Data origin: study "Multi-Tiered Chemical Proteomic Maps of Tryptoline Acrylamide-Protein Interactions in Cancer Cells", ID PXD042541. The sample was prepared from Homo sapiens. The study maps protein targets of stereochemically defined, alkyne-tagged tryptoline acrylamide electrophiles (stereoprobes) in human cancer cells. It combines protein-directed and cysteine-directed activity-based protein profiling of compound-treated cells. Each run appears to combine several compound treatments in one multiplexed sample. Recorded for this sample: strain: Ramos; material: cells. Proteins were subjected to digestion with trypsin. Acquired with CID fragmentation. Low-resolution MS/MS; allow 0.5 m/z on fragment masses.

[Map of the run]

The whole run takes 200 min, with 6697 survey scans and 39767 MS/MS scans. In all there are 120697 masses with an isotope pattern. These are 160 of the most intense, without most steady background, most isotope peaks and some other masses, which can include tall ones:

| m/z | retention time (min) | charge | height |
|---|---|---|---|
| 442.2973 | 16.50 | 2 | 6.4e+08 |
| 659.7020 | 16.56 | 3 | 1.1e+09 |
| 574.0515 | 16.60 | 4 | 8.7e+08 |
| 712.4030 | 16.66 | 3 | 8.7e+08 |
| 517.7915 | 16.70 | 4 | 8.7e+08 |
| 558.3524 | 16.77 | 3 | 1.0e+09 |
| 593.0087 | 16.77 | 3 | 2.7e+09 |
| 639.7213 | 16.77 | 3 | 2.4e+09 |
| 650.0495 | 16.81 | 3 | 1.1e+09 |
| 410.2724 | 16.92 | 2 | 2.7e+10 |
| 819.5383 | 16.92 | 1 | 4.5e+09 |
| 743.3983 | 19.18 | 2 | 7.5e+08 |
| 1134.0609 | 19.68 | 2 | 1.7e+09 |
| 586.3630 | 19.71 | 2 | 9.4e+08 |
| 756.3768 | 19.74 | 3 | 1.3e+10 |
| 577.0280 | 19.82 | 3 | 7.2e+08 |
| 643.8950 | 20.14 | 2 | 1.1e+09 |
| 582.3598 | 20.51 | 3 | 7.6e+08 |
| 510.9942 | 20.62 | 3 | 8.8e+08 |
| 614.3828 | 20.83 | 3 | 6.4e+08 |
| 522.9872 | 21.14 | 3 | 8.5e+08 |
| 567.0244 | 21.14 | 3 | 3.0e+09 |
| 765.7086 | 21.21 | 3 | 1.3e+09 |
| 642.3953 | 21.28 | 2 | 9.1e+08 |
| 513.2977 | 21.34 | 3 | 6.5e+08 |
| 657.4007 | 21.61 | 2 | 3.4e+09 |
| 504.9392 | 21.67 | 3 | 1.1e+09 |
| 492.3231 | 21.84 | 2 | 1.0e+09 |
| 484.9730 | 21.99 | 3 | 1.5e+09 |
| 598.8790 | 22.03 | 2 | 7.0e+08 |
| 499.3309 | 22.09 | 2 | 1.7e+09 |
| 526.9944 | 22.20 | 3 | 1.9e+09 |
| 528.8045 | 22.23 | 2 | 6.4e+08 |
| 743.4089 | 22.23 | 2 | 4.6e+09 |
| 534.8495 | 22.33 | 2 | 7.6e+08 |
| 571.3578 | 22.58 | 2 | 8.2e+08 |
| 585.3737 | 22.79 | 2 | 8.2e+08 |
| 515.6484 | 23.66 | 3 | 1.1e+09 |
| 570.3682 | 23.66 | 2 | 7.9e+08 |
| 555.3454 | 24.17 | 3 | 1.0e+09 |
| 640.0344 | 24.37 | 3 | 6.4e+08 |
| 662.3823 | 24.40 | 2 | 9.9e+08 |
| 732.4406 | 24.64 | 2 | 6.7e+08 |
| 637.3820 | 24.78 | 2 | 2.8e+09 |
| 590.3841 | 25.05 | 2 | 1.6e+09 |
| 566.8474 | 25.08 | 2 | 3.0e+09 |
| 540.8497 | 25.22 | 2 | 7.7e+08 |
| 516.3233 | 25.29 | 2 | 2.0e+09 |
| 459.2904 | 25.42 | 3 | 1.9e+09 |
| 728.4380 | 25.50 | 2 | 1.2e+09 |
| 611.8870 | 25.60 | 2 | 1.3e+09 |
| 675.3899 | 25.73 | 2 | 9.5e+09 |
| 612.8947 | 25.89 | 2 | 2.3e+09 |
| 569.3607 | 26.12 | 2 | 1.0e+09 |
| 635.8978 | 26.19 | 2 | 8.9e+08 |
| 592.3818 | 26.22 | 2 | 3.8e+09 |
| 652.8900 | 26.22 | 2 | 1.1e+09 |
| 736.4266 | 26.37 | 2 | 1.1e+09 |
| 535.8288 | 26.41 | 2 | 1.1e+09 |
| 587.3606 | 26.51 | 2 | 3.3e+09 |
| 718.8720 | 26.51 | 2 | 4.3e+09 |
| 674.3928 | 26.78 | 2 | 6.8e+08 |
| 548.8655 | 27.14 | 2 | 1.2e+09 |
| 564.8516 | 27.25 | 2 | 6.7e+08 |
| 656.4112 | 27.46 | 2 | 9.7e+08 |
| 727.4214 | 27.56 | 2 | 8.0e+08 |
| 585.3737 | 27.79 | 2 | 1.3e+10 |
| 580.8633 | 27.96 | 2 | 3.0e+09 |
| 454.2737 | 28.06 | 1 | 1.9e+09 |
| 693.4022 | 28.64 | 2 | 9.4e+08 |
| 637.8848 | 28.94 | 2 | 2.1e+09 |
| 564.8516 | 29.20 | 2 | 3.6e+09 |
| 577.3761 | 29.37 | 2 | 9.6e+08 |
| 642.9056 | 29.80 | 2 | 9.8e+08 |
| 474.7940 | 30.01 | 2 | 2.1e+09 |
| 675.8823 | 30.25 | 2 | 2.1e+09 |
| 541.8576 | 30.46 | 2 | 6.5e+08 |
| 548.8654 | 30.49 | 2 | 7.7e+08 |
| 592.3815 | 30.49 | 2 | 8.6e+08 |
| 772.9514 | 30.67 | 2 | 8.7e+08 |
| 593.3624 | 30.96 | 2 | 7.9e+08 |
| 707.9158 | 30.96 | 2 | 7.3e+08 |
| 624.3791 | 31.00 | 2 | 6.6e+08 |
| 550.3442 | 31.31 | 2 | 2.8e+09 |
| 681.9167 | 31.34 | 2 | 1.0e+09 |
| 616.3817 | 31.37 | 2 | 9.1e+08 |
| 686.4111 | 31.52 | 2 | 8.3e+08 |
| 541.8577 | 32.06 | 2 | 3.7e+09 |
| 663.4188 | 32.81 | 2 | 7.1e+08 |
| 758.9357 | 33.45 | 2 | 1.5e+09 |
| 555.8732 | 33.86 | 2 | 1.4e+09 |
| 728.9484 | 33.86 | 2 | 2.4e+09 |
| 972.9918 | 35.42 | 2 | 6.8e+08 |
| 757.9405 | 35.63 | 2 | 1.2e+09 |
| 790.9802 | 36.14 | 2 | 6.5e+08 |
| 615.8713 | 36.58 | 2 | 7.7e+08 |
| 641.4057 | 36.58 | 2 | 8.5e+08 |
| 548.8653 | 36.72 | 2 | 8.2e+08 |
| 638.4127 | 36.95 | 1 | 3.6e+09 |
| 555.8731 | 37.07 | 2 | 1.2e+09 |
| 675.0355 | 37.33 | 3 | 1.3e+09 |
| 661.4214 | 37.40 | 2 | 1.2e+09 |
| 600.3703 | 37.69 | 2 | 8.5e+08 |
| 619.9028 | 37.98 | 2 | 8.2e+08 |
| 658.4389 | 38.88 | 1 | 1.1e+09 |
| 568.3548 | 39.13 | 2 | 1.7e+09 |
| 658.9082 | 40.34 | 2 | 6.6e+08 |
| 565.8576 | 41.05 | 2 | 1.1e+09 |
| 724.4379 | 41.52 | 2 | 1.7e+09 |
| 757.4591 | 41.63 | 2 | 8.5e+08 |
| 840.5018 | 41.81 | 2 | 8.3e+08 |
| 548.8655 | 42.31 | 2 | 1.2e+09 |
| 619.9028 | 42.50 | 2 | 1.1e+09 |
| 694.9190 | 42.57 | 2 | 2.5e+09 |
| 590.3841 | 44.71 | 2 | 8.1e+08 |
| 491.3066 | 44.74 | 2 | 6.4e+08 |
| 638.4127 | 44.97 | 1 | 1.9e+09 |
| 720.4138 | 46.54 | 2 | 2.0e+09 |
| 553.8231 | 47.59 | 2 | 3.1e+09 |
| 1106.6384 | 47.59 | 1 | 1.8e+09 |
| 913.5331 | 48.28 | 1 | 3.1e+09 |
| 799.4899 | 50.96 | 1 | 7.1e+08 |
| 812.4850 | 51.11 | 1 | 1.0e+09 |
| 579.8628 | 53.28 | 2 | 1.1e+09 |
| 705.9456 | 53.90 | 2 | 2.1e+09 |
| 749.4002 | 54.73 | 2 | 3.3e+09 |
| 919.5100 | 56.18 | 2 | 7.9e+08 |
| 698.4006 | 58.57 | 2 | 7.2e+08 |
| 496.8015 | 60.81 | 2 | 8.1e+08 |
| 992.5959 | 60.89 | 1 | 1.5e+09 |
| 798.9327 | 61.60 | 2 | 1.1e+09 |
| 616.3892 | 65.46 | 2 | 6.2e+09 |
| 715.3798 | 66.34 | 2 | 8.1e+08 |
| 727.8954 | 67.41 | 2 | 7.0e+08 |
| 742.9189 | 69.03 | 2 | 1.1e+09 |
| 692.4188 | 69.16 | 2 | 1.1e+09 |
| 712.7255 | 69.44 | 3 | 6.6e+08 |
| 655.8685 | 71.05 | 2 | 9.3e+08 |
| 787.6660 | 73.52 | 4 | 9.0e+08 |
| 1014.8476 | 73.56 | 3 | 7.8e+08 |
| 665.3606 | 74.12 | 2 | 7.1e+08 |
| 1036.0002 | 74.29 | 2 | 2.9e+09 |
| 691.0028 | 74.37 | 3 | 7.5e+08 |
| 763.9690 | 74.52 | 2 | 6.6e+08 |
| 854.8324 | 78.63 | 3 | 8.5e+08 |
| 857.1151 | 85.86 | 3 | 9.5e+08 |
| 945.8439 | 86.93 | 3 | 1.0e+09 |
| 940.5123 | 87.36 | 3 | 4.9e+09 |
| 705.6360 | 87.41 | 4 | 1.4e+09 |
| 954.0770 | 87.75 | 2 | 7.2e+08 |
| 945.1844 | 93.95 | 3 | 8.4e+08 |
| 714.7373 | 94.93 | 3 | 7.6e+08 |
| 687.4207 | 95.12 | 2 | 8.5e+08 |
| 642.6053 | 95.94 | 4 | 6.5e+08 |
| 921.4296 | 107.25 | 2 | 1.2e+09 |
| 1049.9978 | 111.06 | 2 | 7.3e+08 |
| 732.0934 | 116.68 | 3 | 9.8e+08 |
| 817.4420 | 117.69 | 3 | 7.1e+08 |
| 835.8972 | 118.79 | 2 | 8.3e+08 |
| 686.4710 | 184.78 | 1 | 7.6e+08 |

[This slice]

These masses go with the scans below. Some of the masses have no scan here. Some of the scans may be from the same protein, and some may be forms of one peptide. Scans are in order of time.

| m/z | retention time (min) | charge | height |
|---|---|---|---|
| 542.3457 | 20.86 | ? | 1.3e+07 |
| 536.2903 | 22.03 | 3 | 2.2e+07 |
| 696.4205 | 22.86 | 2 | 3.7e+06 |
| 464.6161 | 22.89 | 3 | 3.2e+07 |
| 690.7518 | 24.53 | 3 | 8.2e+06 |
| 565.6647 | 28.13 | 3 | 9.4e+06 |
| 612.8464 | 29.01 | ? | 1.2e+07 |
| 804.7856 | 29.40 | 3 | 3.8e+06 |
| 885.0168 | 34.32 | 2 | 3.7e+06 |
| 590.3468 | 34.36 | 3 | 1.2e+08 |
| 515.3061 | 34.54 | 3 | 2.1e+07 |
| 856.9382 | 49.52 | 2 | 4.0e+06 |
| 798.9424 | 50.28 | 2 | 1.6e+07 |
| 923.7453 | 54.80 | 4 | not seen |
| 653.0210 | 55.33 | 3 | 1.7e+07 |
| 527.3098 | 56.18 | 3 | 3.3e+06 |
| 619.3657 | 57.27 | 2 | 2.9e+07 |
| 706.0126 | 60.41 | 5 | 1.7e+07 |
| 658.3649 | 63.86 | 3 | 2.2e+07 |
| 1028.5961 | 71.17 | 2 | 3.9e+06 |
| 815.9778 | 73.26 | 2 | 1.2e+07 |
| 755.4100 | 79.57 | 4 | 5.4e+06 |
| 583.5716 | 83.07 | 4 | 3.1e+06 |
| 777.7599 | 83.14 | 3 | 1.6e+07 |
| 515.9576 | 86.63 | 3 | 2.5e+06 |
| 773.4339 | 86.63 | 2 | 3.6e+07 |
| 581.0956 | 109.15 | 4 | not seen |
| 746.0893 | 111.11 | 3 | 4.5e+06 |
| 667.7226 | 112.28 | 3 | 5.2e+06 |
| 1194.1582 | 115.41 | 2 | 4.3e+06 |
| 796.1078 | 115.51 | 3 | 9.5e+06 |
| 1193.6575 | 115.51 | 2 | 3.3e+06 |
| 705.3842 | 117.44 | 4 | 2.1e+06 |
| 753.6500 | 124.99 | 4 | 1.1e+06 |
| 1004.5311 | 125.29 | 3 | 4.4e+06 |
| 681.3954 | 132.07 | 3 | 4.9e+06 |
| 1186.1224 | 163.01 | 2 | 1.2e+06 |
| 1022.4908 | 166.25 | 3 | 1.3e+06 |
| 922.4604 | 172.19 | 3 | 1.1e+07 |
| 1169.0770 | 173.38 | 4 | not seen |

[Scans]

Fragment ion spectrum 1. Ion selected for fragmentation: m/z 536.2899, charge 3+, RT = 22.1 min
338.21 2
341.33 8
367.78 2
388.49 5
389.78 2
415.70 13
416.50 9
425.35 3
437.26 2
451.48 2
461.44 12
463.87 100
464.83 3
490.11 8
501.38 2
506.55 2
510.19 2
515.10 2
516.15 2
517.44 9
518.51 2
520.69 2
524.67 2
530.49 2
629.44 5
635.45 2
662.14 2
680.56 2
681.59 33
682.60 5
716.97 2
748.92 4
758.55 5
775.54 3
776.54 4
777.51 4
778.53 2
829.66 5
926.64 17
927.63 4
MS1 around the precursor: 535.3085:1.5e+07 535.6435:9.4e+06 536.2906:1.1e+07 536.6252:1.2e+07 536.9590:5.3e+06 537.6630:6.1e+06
What each peak is:
341.33	b3^2
425.35	b5^2
463.87	y7^2
490.11	b6^2
501.38	y3
506.55	a2
517.44	b2-NH3
518.51	b2-NH3 13C
629.44	y4
635.45	b8^2
681.59	b3
682.60	b3 13C
758.55	y5
829.66	y6
926.64	y7
927.63	y7 13C
Candidate peptides: {"TK[+304.2071]FPAEQYYR": 0.99}
Source protein: Translin (TSN, Q15631)

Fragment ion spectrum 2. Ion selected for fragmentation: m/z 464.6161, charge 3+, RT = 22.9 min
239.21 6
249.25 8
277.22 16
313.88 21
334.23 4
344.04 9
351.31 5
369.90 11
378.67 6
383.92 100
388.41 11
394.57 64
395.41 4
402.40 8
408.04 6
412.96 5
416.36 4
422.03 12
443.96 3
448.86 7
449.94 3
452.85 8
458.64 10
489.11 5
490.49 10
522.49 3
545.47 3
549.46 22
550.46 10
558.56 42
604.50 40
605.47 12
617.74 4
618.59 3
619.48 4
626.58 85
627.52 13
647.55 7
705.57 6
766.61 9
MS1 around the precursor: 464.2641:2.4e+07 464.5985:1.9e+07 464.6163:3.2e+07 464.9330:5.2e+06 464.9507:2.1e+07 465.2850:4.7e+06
What each peak is:
249.25	a2
277.22	b2
313.88	y5^2
334.23	b3
383.92	b4^2
416.36	y3
489.11	b6^2
545.47	b7^2
558.56	y7^2
626.58	y5
627.52	y5 13C
766.61	b4
Candidate peptides: {"FEGK[+304.2071]PLLQR": 0.90}
Source protein: BolA-like protein 2 (BOLA2, Q9H3K6)

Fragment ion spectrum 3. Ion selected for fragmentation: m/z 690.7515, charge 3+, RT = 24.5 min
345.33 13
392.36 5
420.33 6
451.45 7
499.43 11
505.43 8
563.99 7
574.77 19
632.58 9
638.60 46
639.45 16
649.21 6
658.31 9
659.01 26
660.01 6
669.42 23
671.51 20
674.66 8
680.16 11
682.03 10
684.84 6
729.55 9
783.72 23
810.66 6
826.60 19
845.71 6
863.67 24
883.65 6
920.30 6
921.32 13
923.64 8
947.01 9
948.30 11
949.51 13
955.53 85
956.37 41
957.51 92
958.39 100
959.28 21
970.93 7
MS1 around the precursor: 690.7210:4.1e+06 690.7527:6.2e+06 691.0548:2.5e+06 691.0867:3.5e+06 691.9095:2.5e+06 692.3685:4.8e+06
What each peak is:
392.36	b1
451.45	y1
499.43	y3^2
505.43	b2
563.99	y4^2
684.84	p-H2O^3
783.72	y8^2
810.66	b9^2
883.65	y2
Candidate peptides: {"[+304.2071]-SIPVNEENK[+304.2071]K[+304.2071]": 0.90}
Source protein: E3 ubiquitin-protein ligase SMURF2 (SMURF2, Q9HAU4)

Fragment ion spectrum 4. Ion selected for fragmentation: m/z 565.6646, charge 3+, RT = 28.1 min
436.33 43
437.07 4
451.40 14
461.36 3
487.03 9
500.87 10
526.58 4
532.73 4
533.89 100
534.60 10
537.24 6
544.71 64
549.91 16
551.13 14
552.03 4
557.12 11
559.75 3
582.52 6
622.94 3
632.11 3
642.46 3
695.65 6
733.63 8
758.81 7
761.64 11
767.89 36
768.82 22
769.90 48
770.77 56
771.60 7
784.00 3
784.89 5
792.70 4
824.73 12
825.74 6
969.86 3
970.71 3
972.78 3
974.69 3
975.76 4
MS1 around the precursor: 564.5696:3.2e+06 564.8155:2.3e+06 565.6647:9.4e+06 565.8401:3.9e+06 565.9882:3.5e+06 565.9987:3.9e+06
What each peak is:
436.33	b5^2
451.40	y1
500.87	b6^2
582.52	y2
622.94	b8^2
695.65	y3
824.73	y4
825.74	y4 13C
Candidate peptides: {"[+304.2071]-RPTPDQ[+0.9840]LMK[+304.2071]": 0.55}
Source protein: TBC domain-containing protein kinase-like protein (TBCK, Q8TEA7), if the peptide is right

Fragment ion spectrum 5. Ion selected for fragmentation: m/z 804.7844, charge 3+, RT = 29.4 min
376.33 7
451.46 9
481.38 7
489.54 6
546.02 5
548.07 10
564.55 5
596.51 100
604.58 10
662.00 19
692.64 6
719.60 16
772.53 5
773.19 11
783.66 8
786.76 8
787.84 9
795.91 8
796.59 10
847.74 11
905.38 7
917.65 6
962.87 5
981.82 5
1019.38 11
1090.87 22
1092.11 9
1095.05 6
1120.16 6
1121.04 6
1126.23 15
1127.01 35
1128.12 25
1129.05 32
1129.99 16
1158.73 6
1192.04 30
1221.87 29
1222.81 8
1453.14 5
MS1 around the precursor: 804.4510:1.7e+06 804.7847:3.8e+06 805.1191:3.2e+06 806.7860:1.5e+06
What each peak is:
376.33	b1
451.46	y1
481.38	b6^2
489.54	b2
546.02	b7^2
548.07	y4^2
596.51	y5^2
604.58	b3
662.00	y6^2
719.60	b4
847.74	y9^2
905.38	y10^2
962.87	y11^2
981.82	b12^2
1019.38	y12^2
1090.87	b7
1095.05	y4
1192.04	y5
1221.87	b8
1222.81	b8 13C
Candidate peptides: {"[+304.2071]-AIDDNQEMPPNK[+304.2071]K[+304.2071]": 0.99}
Source protein: THO complex subunit 2 (THOC2, Q8NI27)

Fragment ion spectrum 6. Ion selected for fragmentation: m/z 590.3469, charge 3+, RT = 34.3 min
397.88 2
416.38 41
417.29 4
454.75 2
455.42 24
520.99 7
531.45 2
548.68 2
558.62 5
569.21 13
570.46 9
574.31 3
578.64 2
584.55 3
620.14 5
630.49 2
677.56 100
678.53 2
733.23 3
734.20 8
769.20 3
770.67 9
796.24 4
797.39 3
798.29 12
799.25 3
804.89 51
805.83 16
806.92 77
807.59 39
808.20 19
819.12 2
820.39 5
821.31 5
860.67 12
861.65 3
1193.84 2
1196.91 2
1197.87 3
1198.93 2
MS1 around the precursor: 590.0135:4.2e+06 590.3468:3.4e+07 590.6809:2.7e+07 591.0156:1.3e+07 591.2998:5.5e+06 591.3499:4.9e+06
What each peak is:
397.88	b2^2
416.38	y3
417.29	y3 13C
455.42	b3^2
520.99	b4^2
531.45	y4
584.55	p-H2O^3
620.14	b6^2
630.49	y5
677.56	b7^2
734.20	b8^2
798.29	b9^2
860.67	y7
861.65	y7 13C
Candidate peptides: {"[+304.2071]-GK[+304.2071]DMVVDIQR": 0.99}
Source protein: Nuclear migration protein nudC (NUDC, Q9Y266)

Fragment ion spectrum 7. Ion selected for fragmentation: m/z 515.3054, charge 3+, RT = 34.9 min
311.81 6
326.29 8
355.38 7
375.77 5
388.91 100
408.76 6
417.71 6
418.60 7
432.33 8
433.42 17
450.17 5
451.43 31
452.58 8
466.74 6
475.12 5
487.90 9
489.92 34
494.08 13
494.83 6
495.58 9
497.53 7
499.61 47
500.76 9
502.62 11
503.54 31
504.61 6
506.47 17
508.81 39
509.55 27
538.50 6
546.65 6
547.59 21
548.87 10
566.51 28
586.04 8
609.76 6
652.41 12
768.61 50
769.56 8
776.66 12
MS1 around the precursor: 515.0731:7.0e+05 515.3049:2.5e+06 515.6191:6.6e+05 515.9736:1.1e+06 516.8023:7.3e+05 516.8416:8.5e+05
What each peak is:
388.91	y4^2
433.42	b5^2 or y1-H2O
451.43	y1
452.58	y1 13C
489.92	b6^2
503.54	y6^2
509.55	p-H2O^3
547.59	b7^2
566.51	y2
768.61	b4
769.56	b4 13C
776.66	y4
Candidate peptides: {"[+304.2071]-YATQPLDK[+304.2071]": 0.99}
Source protein: Transcription factor 20 (TCF20, Q9UGU0)

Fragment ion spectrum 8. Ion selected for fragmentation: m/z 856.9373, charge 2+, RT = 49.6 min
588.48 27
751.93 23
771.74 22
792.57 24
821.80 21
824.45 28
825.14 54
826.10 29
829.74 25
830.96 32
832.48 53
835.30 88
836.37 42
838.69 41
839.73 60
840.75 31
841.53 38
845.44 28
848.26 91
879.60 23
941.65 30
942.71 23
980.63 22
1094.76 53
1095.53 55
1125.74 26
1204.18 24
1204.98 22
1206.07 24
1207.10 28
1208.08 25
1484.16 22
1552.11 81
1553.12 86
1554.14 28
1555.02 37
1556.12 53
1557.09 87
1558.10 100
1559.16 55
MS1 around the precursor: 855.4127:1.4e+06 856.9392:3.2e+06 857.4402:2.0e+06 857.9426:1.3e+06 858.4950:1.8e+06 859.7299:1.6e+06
What each peak is:
588.48	y4
792.57	y6
848.26	p-H2O^2
879.60	y7
980.63	y8
1094.76	y9
1125.74	b8
Candidate peptides: {"[+304.2071]-GQENTSGFWLNR": 0.90}
Source protein: Mitogen-activated protein kinase kinase kinase 4 (MAP3K4, Q9Y6R4)

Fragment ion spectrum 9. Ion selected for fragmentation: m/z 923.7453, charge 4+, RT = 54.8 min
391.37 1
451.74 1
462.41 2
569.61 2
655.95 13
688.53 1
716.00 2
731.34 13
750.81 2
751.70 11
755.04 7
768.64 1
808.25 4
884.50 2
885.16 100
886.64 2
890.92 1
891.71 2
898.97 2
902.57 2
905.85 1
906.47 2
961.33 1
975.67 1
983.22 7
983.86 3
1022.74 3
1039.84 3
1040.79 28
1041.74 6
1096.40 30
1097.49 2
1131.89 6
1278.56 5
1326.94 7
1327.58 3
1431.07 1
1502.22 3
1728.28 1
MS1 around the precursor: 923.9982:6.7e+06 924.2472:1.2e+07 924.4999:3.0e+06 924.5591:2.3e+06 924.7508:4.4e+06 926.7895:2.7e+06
What each peak is:
655.95	y16^3
731.34	y18^3
751.70	b13^2
755.04	y19^3
885.16	y23^3
902.57	y5
983.22	y16^2
1039.84	b19^2
1040.79	b8
1041.74	b8 13C
1096.40	y18^2
1278.56	y22^2
1326.94	y23^2
Candidate peptides: {"[+304.2071]-YGGSVGSQPPPVAPEPGPVPSSPSQEPPTK[+304.2071]R": 0.90}
Source protein: UBX domain-containing protein 1 (UBXN1, Q04323)

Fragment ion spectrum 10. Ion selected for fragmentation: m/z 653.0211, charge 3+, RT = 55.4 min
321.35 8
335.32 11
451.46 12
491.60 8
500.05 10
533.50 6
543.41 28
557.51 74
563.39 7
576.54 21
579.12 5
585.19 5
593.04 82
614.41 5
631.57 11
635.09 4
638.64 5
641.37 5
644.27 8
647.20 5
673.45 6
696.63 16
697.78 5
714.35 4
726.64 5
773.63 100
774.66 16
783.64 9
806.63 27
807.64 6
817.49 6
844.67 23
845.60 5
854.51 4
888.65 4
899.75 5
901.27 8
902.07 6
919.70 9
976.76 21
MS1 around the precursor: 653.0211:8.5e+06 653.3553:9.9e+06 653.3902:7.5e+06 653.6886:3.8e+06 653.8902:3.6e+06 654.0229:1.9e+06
What each peak is:
557.51	b8^2
563.39	y5
576.54	y11^2
593.04	b9^2
726.64	b12^2
773.63	y7
774.66	y7 13C
806.63	b5
807.64	b5 13C
844.67	y8
845.60	y8 13C
919.70	b6
976.76	b7
Candidate peptides: {"[+304.2071]-EGSLDLGHAPLGPYAR": 0.99}
Source protein: Transmembrane protein 102 (TMEM102, Q8N9M5)

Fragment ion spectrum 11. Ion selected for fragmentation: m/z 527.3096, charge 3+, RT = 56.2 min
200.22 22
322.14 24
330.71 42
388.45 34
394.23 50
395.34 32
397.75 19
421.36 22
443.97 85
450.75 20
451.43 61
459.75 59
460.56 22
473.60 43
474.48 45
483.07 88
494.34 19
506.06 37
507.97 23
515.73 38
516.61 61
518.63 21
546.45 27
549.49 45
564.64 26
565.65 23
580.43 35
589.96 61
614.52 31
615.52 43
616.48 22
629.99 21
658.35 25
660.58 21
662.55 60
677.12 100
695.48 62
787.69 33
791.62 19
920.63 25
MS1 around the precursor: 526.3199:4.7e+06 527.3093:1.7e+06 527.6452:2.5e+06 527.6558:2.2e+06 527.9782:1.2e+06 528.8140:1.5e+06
What each peak is:
200.22	a2
322.14	y2
421.36	y3
459.75	b5^2
516.61	b6^2
549.49	y4
580.43	b7^2
629.99	b8^2
660.58	b3
662.55	y5
677.12	y8^2
791.62	y6
920.63	y7
Candidate peptides: {"NLK[+304.2071]EELQVFR": 0.99}
Source protein: pre-mRNA 3' end processing protein WDR33 (WDR33, Q9C0J8)

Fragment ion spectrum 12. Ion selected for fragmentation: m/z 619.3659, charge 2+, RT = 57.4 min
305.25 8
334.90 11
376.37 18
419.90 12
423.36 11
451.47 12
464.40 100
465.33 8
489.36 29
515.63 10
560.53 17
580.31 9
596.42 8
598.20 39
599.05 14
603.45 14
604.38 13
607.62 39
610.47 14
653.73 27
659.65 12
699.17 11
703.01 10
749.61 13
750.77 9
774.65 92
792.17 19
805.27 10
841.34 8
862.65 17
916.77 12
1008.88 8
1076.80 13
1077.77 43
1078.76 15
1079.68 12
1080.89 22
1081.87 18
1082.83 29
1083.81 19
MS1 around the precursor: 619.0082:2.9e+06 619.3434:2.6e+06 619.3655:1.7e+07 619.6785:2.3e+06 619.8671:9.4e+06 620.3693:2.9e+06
What each peak is:
376.37	b1
464.40	y4
465.33	y4 13C
489.36	b2
560.53	b3
610.47	p-H2O^2
659.65	b4
749.61	y7
774.65	b5
862.65	y8
916.77	b7
Candidate peptides: {"[+304.2071]-ALAVDAAFR": 0.99}
Source protein: SAC3 domain-containing protein 1 (SAC3D1, A6NKF1)

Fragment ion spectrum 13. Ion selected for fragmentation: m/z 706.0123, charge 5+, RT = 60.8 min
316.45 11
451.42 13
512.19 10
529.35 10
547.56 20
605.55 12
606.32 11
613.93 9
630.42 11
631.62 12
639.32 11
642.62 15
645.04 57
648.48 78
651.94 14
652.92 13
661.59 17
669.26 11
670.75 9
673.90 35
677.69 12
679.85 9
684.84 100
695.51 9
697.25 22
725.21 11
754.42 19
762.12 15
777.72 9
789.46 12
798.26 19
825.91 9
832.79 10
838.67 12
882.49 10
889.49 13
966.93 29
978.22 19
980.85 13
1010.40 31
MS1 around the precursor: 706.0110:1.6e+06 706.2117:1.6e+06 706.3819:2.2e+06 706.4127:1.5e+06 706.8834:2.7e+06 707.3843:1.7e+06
What each peak is:
547.56	b5^2
645.04	y14^3
648.48	b7^2
673.90	y15^3
754.42	b9^2
798.26	b10^2
882.49	y12^2 or b12^2
966.93	y14^2
1010.40	y15^2
Candidate peptides: {"[+304.2071]-K[+304.2071]GEVASDLVSPANQELHVEK[+304.2071]PLPR": 0.90}
Source protein: Transcription factor 20 (TCF20, Q9UGU0)

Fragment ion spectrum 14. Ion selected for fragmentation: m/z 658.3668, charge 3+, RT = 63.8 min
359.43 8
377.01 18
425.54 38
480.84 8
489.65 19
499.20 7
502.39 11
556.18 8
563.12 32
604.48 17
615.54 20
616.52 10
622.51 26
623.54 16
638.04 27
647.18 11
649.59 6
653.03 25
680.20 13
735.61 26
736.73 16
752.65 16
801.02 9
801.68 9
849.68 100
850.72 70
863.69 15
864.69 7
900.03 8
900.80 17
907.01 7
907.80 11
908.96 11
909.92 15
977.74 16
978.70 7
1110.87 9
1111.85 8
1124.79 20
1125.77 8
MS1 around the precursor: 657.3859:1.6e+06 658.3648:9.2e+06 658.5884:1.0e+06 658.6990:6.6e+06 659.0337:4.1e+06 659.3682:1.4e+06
What each peak is:
377.01	y6^2
425.54	y7^2
499.20	y8^2
502.39	y4
556.18	y9^2
563.12	b7^2
604.48	b3-H2O
615.54	y5
616.52	y5 13C
622.51	b3
680.20	b9^2
735.61	b4
752.65	y6
801.02	b11^2
849.68	y7
863.69	b5
864.69	b5 13C
900.03	b13^2
977.74	b6
1110.87	y9
1111.85	y9 13C
1124.79	b7
1125.77	b7 13C
Candidate peptides: {"[+304.2071]-ETSLQNFPHIEVVR": 0.99}
Source protein: DNA endonuclease RBBP8 (RBBP8, Q99708)

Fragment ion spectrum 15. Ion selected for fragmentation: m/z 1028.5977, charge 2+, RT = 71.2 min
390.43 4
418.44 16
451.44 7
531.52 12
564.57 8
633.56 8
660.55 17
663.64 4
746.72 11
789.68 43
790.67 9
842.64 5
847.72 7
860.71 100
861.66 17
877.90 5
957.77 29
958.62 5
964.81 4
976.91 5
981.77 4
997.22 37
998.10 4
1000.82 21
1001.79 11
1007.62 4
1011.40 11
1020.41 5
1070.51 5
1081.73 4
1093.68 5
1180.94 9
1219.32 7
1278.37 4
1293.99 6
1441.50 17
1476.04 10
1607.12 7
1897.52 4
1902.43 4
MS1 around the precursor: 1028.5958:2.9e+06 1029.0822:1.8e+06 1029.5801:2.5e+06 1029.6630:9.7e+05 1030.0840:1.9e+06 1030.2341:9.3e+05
What each peak is: nothing assigned
Candidate peptides: none found

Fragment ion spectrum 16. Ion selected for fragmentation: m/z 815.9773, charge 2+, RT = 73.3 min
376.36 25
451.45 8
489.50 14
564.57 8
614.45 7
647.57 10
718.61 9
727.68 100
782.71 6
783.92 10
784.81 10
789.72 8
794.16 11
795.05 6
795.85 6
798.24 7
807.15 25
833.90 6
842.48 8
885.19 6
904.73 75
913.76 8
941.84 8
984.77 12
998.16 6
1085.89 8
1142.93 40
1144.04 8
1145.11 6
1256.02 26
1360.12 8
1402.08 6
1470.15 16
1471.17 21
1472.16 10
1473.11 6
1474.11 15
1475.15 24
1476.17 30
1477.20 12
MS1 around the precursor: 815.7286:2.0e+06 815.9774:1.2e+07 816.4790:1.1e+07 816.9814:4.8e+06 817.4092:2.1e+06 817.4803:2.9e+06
What each peak is:
376.36	b1
489.50	b2
614.45	y6
647.57	b4
718.61	b5
727.68	y7
789.72	b6
807.15	p-H2O^2
904.73	b7
913.76	y9
984.77	y10
1085.89	y11
1142.93	y12
1144.04	y12 13C
1256.02	y13
1360.12	b12
Candidate peptides: {"[+304.2071]-ALGTAADLGTLAPR": 0.99}
Source protein: Leukocyte receptor cluster member 9 (LENG9, Q96B70)

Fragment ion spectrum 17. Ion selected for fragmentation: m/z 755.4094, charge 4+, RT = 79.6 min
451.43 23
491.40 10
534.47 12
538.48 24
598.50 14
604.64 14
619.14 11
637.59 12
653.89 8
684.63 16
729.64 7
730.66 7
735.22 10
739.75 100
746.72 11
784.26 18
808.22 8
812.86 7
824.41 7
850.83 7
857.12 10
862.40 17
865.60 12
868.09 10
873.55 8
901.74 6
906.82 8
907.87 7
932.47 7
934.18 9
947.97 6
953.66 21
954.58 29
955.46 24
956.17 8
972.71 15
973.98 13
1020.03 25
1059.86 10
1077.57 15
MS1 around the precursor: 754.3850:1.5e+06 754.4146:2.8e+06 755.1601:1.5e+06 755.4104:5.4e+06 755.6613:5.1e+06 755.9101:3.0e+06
What each peak is:
451.43	y1
491.40	y5^2
598.50	y2 or y7^2
604.64	b5^2 or y13^3
653.89	b6^2
729.64	y3
784.26	b8^2
812.86	b9^2
857.12	y12^2 or b17^3
868.09	y17^3
906.82	y13^2
1020.03	b13^2
1077.57	b14^2
Candidate peptides: {"[+304.2071]-IIEK[+304.2071]DVMEGVTVDDHMM[+15.9949]K[+304.2071]": 0.75, "[+304.2071]-IIEK[+304.2071]DVMEGVTVDDHM[+15.9949]MK[+304.2071]": 0.20}
Source protein: DBIRD complex subunit ZNF326 (ZNF326, Q5BKZ1)

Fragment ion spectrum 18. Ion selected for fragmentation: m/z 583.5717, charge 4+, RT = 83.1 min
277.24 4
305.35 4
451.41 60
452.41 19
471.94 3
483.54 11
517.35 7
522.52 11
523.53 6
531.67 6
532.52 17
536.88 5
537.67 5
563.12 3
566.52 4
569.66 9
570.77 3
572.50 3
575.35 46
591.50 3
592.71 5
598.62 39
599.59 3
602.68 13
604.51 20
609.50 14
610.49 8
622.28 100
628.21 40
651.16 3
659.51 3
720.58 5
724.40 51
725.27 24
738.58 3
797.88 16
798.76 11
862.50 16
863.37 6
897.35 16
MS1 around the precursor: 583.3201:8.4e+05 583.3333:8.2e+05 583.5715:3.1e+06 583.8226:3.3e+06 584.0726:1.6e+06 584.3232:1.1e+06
What each peak is:
305.35	y3^2
451.41	y1
452.41	y1 13C
522.52	y2
536.88	b7^2
591.50	y3-H2O
602.68	b8^2
609.50	y3
659.51	b9^2
720.58	y4-H2O
738.58	y4
797.88	b11^2
Candidate peptides: {"[+304.2071]-RGEAQLLMNEFESAK[+304.2071]": 0.99}
Source protein: Peptidyl-prolyl cis-trans isomerase FKBP5 (FKBP5, Q13451)

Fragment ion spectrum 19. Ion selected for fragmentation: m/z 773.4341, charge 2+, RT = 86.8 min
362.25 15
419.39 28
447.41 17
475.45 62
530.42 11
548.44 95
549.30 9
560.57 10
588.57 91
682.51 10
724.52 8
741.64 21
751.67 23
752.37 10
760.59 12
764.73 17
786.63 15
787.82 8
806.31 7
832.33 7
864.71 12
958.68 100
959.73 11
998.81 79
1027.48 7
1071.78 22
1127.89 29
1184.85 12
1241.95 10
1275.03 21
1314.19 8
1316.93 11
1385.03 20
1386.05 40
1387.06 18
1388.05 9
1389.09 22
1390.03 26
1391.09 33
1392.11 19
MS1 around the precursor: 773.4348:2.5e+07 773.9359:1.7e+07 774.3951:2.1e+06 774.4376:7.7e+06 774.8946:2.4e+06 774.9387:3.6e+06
What each peak is:
419.39	y3
447.41	a2
475.45	b2
530.42	y4-H2O
548.44	y4
549.30	y4 13C
560.57	a3
588.57	b3
760.59	y6
764.73	p-H2O^2
786.63	b5
787.82	b5 13C
958.68	y8
959.73	y8 13C
998.81	b7
1071.78	y9
1127.89	b8
1184.85	y10
1275.03	b9
Candidate peptides: {"[+304.2071]-GLLPTPDEFPR": 0.99}
Source protein: pre-mRNA 3' end processing protein WDR33 (WDR33, Q9C0J8)

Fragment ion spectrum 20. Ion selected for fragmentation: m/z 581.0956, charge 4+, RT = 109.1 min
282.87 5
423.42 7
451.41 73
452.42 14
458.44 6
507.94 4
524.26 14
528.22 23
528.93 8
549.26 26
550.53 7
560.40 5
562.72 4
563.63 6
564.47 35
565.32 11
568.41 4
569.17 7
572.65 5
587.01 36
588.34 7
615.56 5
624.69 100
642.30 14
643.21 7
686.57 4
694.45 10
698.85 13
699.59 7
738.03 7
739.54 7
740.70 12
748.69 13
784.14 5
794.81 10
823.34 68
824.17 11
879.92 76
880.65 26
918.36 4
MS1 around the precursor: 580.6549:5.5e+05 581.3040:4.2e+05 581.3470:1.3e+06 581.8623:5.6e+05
What each peak is:
282.87	y2^2
451.41	y1
452.42	y1 13C
458.44	b5^2
564.47	y2
565.32	y2 13C
694.45	b9^2
738.03	b10^2
794.81	b11^2
823.34	b12^2
879.92	b13^2
Candidate peptides: {"[+304.2071]-ERLDPETLESLGLIK[+304.2071]": 0.99}
Source protein: THO complex subunit 2 (THOC2, Q8NI27)

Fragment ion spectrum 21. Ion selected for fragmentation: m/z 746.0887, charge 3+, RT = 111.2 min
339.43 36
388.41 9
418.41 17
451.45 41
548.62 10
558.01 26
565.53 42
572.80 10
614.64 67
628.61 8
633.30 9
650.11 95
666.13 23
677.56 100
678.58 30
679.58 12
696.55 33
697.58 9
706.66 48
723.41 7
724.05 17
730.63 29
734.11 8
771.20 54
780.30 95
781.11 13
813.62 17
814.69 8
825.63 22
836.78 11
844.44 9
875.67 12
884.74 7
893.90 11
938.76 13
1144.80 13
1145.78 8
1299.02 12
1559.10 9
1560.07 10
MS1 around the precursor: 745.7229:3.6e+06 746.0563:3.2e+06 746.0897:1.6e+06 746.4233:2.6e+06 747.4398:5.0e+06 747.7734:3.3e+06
What each peak is:
418.41	b1
451.45	y1
558.01	b7^2
565.53	y2
614.64	b8^2
628.61	b3
650.11	b9^2
696.55	y3
697.58	y3 13C
706.66	b10^2
771.20	b11^2
825.63	y4
836.78	b12^2
884.74	b13-H2O^2
893.90	b13^2
938.76	y5
1299.02	b9
Candidate peptides: {"[+304.2071]-LPIDENQLALEMNK[+304.2071]": 0.99}
Source protein: Neprilysin (MME, P08473)

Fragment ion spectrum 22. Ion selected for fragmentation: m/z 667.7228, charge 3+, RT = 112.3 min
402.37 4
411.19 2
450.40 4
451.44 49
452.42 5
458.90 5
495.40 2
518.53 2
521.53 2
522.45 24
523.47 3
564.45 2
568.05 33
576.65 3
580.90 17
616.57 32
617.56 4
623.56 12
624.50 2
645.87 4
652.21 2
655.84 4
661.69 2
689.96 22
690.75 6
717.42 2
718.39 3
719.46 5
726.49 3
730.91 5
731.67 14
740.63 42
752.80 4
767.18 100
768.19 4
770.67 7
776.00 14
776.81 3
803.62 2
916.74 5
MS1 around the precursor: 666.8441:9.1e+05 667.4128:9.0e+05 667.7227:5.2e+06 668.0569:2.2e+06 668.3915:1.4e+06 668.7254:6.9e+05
What each peak is:
451.44	y1
452.42	y1 13C
458.90	b6^2
522.45	y2
523.47	y2 13C
580.90	b8^2
616.57	b9^2
623.56	y3
624.50	y3 13C
689.96	b10^2
731.67	b11-H2O^2
740.63	b11^2
767.18	b12-H2O^2
770.67	y4
776.00	b12^2
803.62	b5
916.74	b6
Candidate peptides: {"[+304.2071]-SANILLDEAFTAK[+304.2071]": 0.99}
Source protein: Interleukin-1 receptor-associated kinase 4 (IRAK4, Q9NWZ3)

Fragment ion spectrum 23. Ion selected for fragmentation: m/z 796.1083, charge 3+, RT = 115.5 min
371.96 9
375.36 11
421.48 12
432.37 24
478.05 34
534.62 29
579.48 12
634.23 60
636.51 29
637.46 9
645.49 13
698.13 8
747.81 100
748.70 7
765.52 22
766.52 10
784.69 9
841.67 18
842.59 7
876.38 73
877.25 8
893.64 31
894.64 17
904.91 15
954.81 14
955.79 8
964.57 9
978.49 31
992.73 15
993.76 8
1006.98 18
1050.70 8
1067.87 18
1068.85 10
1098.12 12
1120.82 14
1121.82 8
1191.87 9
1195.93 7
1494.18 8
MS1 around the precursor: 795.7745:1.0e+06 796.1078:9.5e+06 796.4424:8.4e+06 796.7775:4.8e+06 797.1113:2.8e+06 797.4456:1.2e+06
What each peak is:
371.96	b5^2
375.36	y3
421.48	b6^2
432.37	y4
478.05	b7^2
534.62	b8^2
579.48	y5
634.23	b10^2
636.51	y6
637.46	y6 13C
645.49	b4
698.13	b11^2
747.81	b12^2
765.52	y7
766.52	y7 13C
841.67	b6
842.59	b6 13C
876.38	b14^2
893.64	y8
894.64	y8 13C
904.91	b15^2
954.81	b7
964.57	y18^2
978.49	b16^2
992.73	y9
993.76	y9 13C
1006.98	b17^2
1067.87	b8
1068.85	b8 13C
1120.82	y10
1121.82	y10 13C
1191.87	y11
1195.93	b9
1494.18	b12
Candidate peptides: {"[+304.2071]-GPADPVLLQAQVQEGFGSLR": 0.99}
Source protein: SAC3 domain-containing protein 1 (SAC3D1, A6NKF1)

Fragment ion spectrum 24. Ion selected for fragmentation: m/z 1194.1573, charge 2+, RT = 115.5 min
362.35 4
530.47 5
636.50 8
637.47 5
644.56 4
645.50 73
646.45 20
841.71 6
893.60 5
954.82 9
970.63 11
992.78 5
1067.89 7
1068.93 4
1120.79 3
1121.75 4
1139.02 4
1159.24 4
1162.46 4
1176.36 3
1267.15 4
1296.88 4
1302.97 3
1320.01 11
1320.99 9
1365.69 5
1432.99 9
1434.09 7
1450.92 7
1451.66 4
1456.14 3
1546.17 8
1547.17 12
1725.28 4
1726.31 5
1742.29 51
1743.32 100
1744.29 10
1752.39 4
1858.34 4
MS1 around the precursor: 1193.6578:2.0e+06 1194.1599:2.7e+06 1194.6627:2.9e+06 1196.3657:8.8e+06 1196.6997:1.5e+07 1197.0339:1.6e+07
What each peak is:
362.35	b1
530.47	b3
636.50	y6
645.50	b4
646.45	b4 13C
841.71	b6
893.60	y8
954.82	b7
992.78	y9
1067.89	b8
1068.93	b8 13C
1120.79	y10
1267.15	b10
1302.97	y12-NH3
1320.01	y12
1320.99	y12 13C
1432.99	y13
1434.09	y13 13C
1546.17	y14
1725.28	y16-NH3
1726.31	y16-NH3 13C
1742.29	y16
Candidate peptides: {"[+304.2071]-GPADPVLLQAQVQEGFGSLR with an M+1 precursor": 0.98}
Source protein: SAC3 domain-containing protein 1 (SAC3D1, A6NKF1)

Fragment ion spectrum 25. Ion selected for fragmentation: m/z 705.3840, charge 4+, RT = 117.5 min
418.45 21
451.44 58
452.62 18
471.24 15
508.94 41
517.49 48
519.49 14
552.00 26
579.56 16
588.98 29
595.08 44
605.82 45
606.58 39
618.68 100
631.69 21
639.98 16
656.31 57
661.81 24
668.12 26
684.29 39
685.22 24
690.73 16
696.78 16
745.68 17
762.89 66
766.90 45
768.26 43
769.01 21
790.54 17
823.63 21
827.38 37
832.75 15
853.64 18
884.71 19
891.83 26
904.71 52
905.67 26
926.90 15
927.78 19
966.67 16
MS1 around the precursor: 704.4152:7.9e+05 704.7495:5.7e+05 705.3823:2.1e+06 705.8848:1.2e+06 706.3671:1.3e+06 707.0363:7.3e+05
What each peak is:
418.45	b1
451.44	y1
452.62	y1 13C
471.24	y9^3
508.94	y10^3
517.49	b2
552.00	y11^3
579.56	y2
588.98	y7^2 or y12-H2O^3
595.08	y12^3
618.68	y13^3
656.31	y14^3
762.89	y10^2
768.26	y17^3
827.38	y11^2
853.64	b5
891.83	y12^2
966.67	b6
Candidate peptides: {"[+304.2071]-LVNAC[+47.9847]LAEELPHIHAFEQK[+304.2071]": 0.85}
Source protein: BolA-like protein 2 (BOLA2, Q9H3K6)

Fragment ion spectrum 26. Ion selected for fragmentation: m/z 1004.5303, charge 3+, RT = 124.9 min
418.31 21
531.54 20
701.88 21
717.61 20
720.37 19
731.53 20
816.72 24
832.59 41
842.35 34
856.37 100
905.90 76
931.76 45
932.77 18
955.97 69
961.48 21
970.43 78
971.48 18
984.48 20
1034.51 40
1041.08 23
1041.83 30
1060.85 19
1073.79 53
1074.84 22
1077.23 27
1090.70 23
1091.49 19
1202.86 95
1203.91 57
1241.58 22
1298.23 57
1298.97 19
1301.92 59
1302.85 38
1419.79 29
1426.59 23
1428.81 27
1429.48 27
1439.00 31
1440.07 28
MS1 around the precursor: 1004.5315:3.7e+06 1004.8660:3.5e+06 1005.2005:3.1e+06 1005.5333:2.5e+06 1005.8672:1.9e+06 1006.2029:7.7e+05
What each peak is:
531.54	b2
717.61	b3
720.37	y13^2
731.53	y6
816.72	b4
832.59	y7
856.37	b12^2
905.90	b13^2
931.76	b5
932.77	b5 13C
961.48	b14-H2O^2
970.43	b14^2
1034.51	b16^2
1041.08	y19^2
1060.85	b6
1073.79	y10
1074.84	y10 13C
1090.70	b17^2
1202.86	y11
1203.91	y11 13C
1241.58	y22^2
1301.92	y12
1302.85	y12 13C
1439.00	y13
1440.07	y13 13C
Candidate peptides: {"[+304.2071]-ILWVDENNLTAHVEAGITGQELER": 0.99}
Source protein: Alkyldihydroxyacetonephosphate synthase, peroxisomal (AGPS, O00116)

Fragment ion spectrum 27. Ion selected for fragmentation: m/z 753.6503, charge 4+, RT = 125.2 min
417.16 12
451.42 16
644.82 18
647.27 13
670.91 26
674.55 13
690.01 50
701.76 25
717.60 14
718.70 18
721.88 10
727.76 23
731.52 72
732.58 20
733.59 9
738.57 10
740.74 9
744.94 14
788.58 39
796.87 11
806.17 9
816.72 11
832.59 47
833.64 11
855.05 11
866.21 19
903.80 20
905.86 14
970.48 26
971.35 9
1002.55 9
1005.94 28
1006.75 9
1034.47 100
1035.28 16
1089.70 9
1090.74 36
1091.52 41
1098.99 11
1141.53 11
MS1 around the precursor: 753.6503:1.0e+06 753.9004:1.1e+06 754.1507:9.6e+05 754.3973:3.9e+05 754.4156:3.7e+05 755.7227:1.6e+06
The same neutral mass as scan 26, in a different charge state and at about the same time. Recurring here: that scan's b3, b4, b13^2, b14^2, b16^2, b17^2, y6 and y7.
What each peak is:
674.55	y5
717.60	b3
731.52	y6
732.58	y6 13C
806.17	y15^2
816.72	b4
832.59	y7
833.64	y7 13C
905.86	b13^2
970.48	b14^2
1002.55	y9
1005.94	b15^2
1034.47	b16^2
1089.70	y20-H2O^2
1090.74	b17^2
1098.99	y20^2
1141.53	b18^2
Candidate peptides: {"[+304.2071]-ILWVDENNLTAHVEAGITGQELER": 0.90}
Source protein: Alkyldihydroxyacetonephosphate synthase, peroxisomal (AGPS, O00116)

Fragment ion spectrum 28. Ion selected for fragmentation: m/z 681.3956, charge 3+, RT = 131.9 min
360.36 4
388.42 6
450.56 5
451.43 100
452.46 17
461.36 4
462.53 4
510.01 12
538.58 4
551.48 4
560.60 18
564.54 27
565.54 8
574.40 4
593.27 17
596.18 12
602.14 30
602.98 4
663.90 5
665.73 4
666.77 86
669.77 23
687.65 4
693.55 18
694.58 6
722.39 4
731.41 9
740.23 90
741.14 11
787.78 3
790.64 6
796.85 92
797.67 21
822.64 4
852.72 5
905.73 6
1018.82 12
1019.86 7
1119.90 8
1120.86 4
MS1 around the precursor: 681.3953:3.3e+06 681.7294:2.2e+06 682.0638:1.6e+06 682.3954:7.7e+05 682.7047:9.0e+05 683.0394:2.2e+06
What each peak is:
451.43	y1
452.46	y1 13C
461.36	a2
510.01	b7^2
551.48	b8-H2O^2
560.60	b3 or b8^2
564.54	y2
565.54	y2 13C
602.14	b9-H2O^2
666.77	b10-H2O^2
693.55	y3
694.58	y3 13C
740.23	b11^2
787.78	b12-H2O^2
790.64	b5
796.85	b12^2
822.64	y4
1018.82	b7
1019.86	b7 13C
1119.90	b8
Candidate peptides: {"[+304.2071]-LAAMVDITTEELK[+304.2071]": 0.99}
Source protein: Interleukin-1 receptor-associated kinase 4 (IRAK4, Q9NWZ3)

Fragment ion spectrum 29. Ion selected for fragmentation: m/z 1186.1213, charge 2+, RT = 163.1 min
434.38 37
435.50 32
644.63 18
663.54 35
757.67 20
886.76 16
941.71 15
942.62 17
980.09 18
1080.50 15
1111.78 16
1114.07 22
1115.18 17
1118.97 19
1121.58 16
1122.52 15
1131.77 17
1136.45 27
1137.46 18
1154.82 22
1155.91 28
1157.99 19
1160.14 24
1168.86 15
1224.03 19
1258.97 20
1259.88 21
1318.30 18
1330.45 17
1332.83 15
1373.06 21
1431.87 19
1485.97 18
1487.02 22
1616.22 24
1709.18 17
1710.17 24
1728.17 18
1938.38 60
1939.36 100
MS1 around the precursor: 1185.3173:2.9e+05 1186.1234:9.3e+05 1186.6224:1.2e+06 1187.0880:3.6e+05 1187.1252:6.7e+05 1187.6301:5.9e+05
What each peak is:
434.38	b1
644.63	b3
663.54	y5
757.67	b4
886.76	b5
941.71	y7
1114.07	b7
1115.18	b7 13C
1157.99	y9
1258.97	y10
1485.97	y12
1709.18	b12
1710.17	y14-H2O
1728.17	y14
1938.38	y16
Candidate peptides: {"[+304.2071]-EPLLENLTSEYDLDLFR": 0.99}
Source protein: Histone acetyltransferase KAT7 (KAT7, O95251)

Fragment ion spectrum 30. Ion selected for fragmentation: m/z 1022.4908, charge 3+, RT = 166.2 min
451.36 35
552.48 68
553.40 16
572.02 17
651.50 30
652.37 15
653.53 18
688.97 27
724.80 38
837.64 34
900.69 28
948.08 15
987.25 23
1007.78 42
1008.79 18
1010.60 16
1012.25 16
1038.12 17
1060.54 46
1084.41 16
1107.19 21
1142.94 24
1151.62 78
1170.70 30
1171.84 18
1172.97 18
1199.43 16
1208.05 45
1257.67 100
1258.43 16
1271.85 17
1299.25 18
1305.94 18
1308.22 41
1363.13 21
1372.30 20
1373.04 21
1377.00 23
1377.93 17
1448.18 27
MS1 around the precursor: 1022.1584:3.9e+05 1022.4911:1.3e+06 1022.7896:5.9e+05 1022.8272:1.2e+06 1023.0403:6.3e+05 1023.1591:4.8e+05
What each peak is:
451.36	y3
552.48	y4
553.40	y4 13C
572.02	b7^2
651.50	y5
652.37	y5 13C
653.53	b8^2
724.80	b10^2
900.69	b5
948.08	b14^2
1142.94	b7 or b17-H2O^2
1151.62	b17^2
1199.43	b18-H2O^2
1208.05	b18^2
1257.67	b19^2
1299.25	b20-H2O^2
1305.94	b8
1308.22	b20^2
1373.04	b21-H2O^2
1377.00	b9
1377.93	b9 13C
Candidate peptides: {"[+304.2071]-GEFYVIEYAAC[+57.0215]DATYN[+0.9840]EIVTFER": 0.35}
Source protein: RNA-binding protein FXR1 (FXR1, P51114), if the peptide is right

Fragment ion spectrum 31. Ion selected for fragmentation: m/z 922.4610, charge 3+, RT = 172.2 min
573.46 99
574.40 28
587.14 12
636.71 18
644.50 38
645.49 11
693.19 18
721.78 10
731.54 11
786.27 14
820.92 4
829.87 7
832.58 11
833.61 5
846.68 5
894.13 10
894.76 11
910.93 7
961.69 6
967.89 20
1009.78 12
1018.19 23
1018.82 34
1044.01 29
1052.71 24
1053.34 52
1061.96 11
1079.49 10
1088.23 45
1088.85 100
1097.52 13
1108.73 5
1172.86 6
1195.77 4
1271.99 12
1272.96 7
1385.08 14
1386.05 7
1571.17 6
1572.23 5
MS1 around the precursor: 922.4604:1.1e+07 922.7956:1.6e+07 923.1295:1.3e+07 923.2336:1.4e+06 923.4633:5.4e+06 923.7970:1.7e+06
What each peak is:
573.46	y4
574.40	y4 13C
587.14	b7^2
636.71	b8^2
644.50	y5
645.49	y5 13C
693.19	b9^2
721.78	b10^2
731.54	y6
786.27	b11^2
829.87	b12^2
832.58	y7
833.61	y7 13C
846.68	b5
894.13	b13-H2O^2
961.69	y8
967.89	b14^2
1009.78	b6
1018.19	b15^2
1052.71	b16-H2O^2
1061.96	b16^2
1088.23	b17-H2O^2
1097.52	b17^2
1172.86	b7
1195.77	y10
1271.99	b8
1272.96	b8 13C
1385.08	b9
1386.05	b9 13C
1571.17	b11
1572.23	b11 13C
Candidate peptides: {"[+304.2071]-DLALEYYVLGESFETSAPWDR": 0.99}
Source protein: Alkyldihydroxyacetonephosphate synthase, peroxisomal (AGPS, O00116)

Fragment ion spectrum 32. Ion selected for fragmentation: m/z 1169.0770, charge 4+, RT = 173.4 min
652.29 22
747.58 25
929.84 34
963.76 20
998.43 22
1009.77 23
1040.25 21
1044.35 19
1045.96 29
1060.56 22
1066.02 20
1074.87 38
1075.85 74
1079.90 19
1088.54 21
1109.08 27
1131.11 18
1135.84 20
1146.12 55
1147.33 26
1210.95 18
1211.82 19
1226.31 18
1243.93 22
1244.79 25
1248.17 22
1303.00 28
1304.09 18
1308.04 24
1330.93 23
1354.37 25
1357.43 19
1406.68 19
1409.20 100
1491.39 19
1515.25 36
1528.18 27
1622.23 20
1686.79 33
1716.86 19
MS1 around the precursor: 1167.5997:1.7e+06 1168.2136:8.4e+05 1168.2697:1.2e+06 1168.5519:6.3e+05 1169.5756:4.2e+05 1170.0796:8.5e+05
What each peak is:
652.29	y12^2 or y6
747.58	y7-H2O
929.84	y17^2
963.76	y9
1074.87	y10-H2O
1075.85	y10-NH3
1109.08	y20^2
1243.93	b10
1303.00	y12
1304.09	y12 13C
1308.04	y23^2
1622.23	b27^2
Candidate peptides: {"[+304.2071]-ALALTGNQGIEAAMDWLMEHEDDPDVDEPLETPLGHILGR": 0.90}
Source protein: UBX domain-containing protein 1 (UBXN1, Q04323)

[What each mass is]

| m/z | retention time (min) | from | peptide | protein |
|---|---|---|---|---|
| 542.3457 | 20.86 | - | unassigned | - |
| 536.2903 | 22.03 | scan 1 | TK[+304.2071]FPAEQYYR | TSN |
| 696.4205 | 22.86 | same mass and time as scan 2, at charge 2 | FEGK[+304.2071]PLLQR | BOLA2 |
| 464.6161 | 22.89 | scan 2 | FEGK[+304.2071]PLLQR | BOLA2 |
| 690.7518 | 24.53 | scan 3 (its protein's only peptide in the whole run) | [+304.2071]-SIPVNEENK[+304.2071]K[+304.2071] | SMURF2 (rests on one peptide) |
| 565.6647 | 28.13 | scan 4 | [+304.2071]-RPTPDQ[+0.9840]LMK[+304.2071] (uncertain) | TBCK, if the peptide is right |
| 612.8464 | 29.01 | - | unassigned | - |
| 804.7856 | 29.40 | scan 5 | [+304.2071]-AIDDNQEMPPNK[+304.2071]K[+304.2071] | THOC2 |
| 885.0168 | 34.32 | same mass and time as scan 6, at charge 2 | [+304.2071]-GK[+304.2071]DMVVDIQR | NUDC |
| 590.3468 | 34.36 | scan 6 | [+304.2071]-GK[+304.2071]DMVVDIQR | NUDC |
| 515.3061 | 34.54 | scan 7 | [+304.2071]-YATQPLDK[+304.2071] | TCF20 |
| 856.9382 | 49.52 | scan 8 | [+304.2071]-GQENTSGFWLNR | MAP3K4 |
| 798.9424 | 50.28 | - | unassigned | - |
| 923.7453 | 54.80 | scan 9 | [+304.2071]-YGGSVGSQPPPVAPEPGPVPSSPSQEPPTK[+304.2071]R | UBXN1 |
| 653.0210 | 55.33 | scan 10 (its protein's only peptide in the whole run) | [+304.2071]-EGSLDLGHAPLGPYAR | TMEM102 (rests on one peptide) |
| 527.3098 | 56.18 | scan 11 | NLK[+304.2071]EELQVFR | WDR33 |
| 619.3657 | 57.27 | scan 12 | [+304.2071]-ALAVDAAFR | SAC3D1 |
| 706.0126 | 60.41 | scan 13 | [+304.2071]-K[+304.2071]GEVASDLVSPANQELHVEK[+304.2071]PLPR | TCF20 |
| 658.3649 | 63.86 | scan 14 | [+304.2071]-ETSLQNFPHIEVVR | RBBP8 |
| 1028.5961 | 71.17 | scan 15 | unassigned | - |
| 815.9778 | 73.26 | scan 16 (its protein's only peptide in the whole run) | [+304.2071]-ALGTAADLGTLAPR | LENG9 (rests on one peptide) |
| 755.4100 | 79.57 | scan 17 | [+304.2071]-IIEK[+304.2071]DVMEGVTVDDHMM[+15.9949]K[+304.2071] (site uncertain) | ZNF326 |
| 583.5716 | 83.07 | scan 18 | [+304.2071]-RGEAQLLMNEFESAK[+304.2071] | FKBP5 |
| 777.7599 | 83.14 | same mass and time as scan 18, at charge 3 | [+304.2071]-RGEAQLLMNEFESAK[+304.2071] | FKBP5 |
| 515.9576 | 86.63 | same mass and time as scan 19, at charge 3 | [+304.2071]-GLLPTPDEFPR | WDR33 |
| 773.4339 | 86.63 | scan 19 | [+304.2071]-GLLPTPDEFPR | WDR33 |
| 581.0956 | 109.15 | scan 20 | [+304.2071]-ERLDPETLESLGLIK[+304.2071] | THOC2 |
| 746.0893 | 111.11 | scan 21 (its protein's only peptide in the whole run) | [+304.2071]-LPIDENQLALEMNK[+304.2071] | MME (rests on one peptide) |
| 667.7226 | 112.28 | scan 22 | [+304.2071]-SANILLDEAFTAK[+304.2071] | IRAK4 |
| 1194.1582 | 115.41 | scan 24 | [+304.2071]-GPADPVLLQAQVQEGFGSLR with an M+1 precursor | SAC3D1 |
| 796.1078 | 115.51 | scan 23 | [+304.2071]-GPADPVLLQAQVQEGFGSLR | SAC3D1 |
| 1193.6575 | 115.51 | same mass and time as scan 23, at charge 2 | [+304.2071]-GPADPVLLQAQVQEGFGSLR | SAC3D1 |
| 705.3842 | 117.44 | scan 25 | [+304.2071]-LVNAC[+47.9847]LAEELPHIHAFEQK[+304.2071] | BOLA2 |
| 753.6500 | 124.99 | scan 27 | [+304.2071]-ILWVDENNLTAHVEAGITGQELER | AGPS |
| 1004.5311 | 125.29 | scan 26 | [+304.2071]-ILWVDENNLTAHVEAGITGQELER | AGPS |
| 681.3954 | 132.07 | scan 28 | [+304.2071]-LAAMVDITTEELK[+304.2071] | IRAK4 |
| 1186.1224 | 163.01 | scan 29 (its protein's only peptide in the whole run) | [+304.2071]-EPLLENLTSEYDLDLFR | KAT7 (rests on one peptide) |
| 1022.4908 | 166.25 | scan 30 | [+304.2071]-GEFYVIEYAAC[+57.0215]DATYN[+0.9840]EIVTFER (only a guess) | FXR1, if the peptide is right |
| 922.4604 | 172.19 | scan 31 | [+304.2071]-DLALEYYVLGESFETSAPWDR | AGPS |
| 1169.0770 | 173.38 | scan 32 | [+304.2071]-ALALTGNQGIEAAMDWLMEHEDDPDVDEPLETPLGHILGR | UBXN1 |

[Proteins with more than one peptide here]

- Scans 2 and 25: 2 peptides of BolA-like protein 2 (BOLA2, Q9H3K6). These scans cover residues 44-52 and 55-73 of its 86 residues.
- Scans 5 and 20: 2 peptides of THO complex subunit 2 (THOC2, Q8NI27). These scans cover residues 125-139 and 912-924 of its 1593 residues.
- Scans 7 and 13: 2 peptides of Transcription factor 20 (TCF20, Q9UGU0). These scans cover residues 1409-1432 and 1616-1623 of its 1960 residues.
- Scans 9 and 32: 2 peptides of UBX domain-containing protein 1 (UBXN1, Q04323). These scans cover residues 23-62 and 179-209 of its 297 residues.
- Scans 11 and 19: 2 peptides of pre-mRNA 3' end processing protein WDR33 (WDR33, Q9C0J8). These scans cover residues 319-328 and 1162-1172 of its 1336 residues.
- Scans 12, 23 and 24: 2 peptides of SAC3 domain-containing protein 1 (SAC3D1, A6NKF1). These scans cover residues 193-212 and 262-270 of its 404 residues.
- Scans 22 and 28: 2 peptides of Interleukin-1 receptor-associated kinase 4 (IRAK4, Q9NWZ3). These scans cover residues 215-227 and 314-326 of its 460 residues.
- Scans 26, 27 and 31: 2 peptides of Alkyldihydroxyacetonephosphate synthase, peroxisomal (AGPS, O00116). These scans cover residues 266-289 and 516-536 of its 658 residues.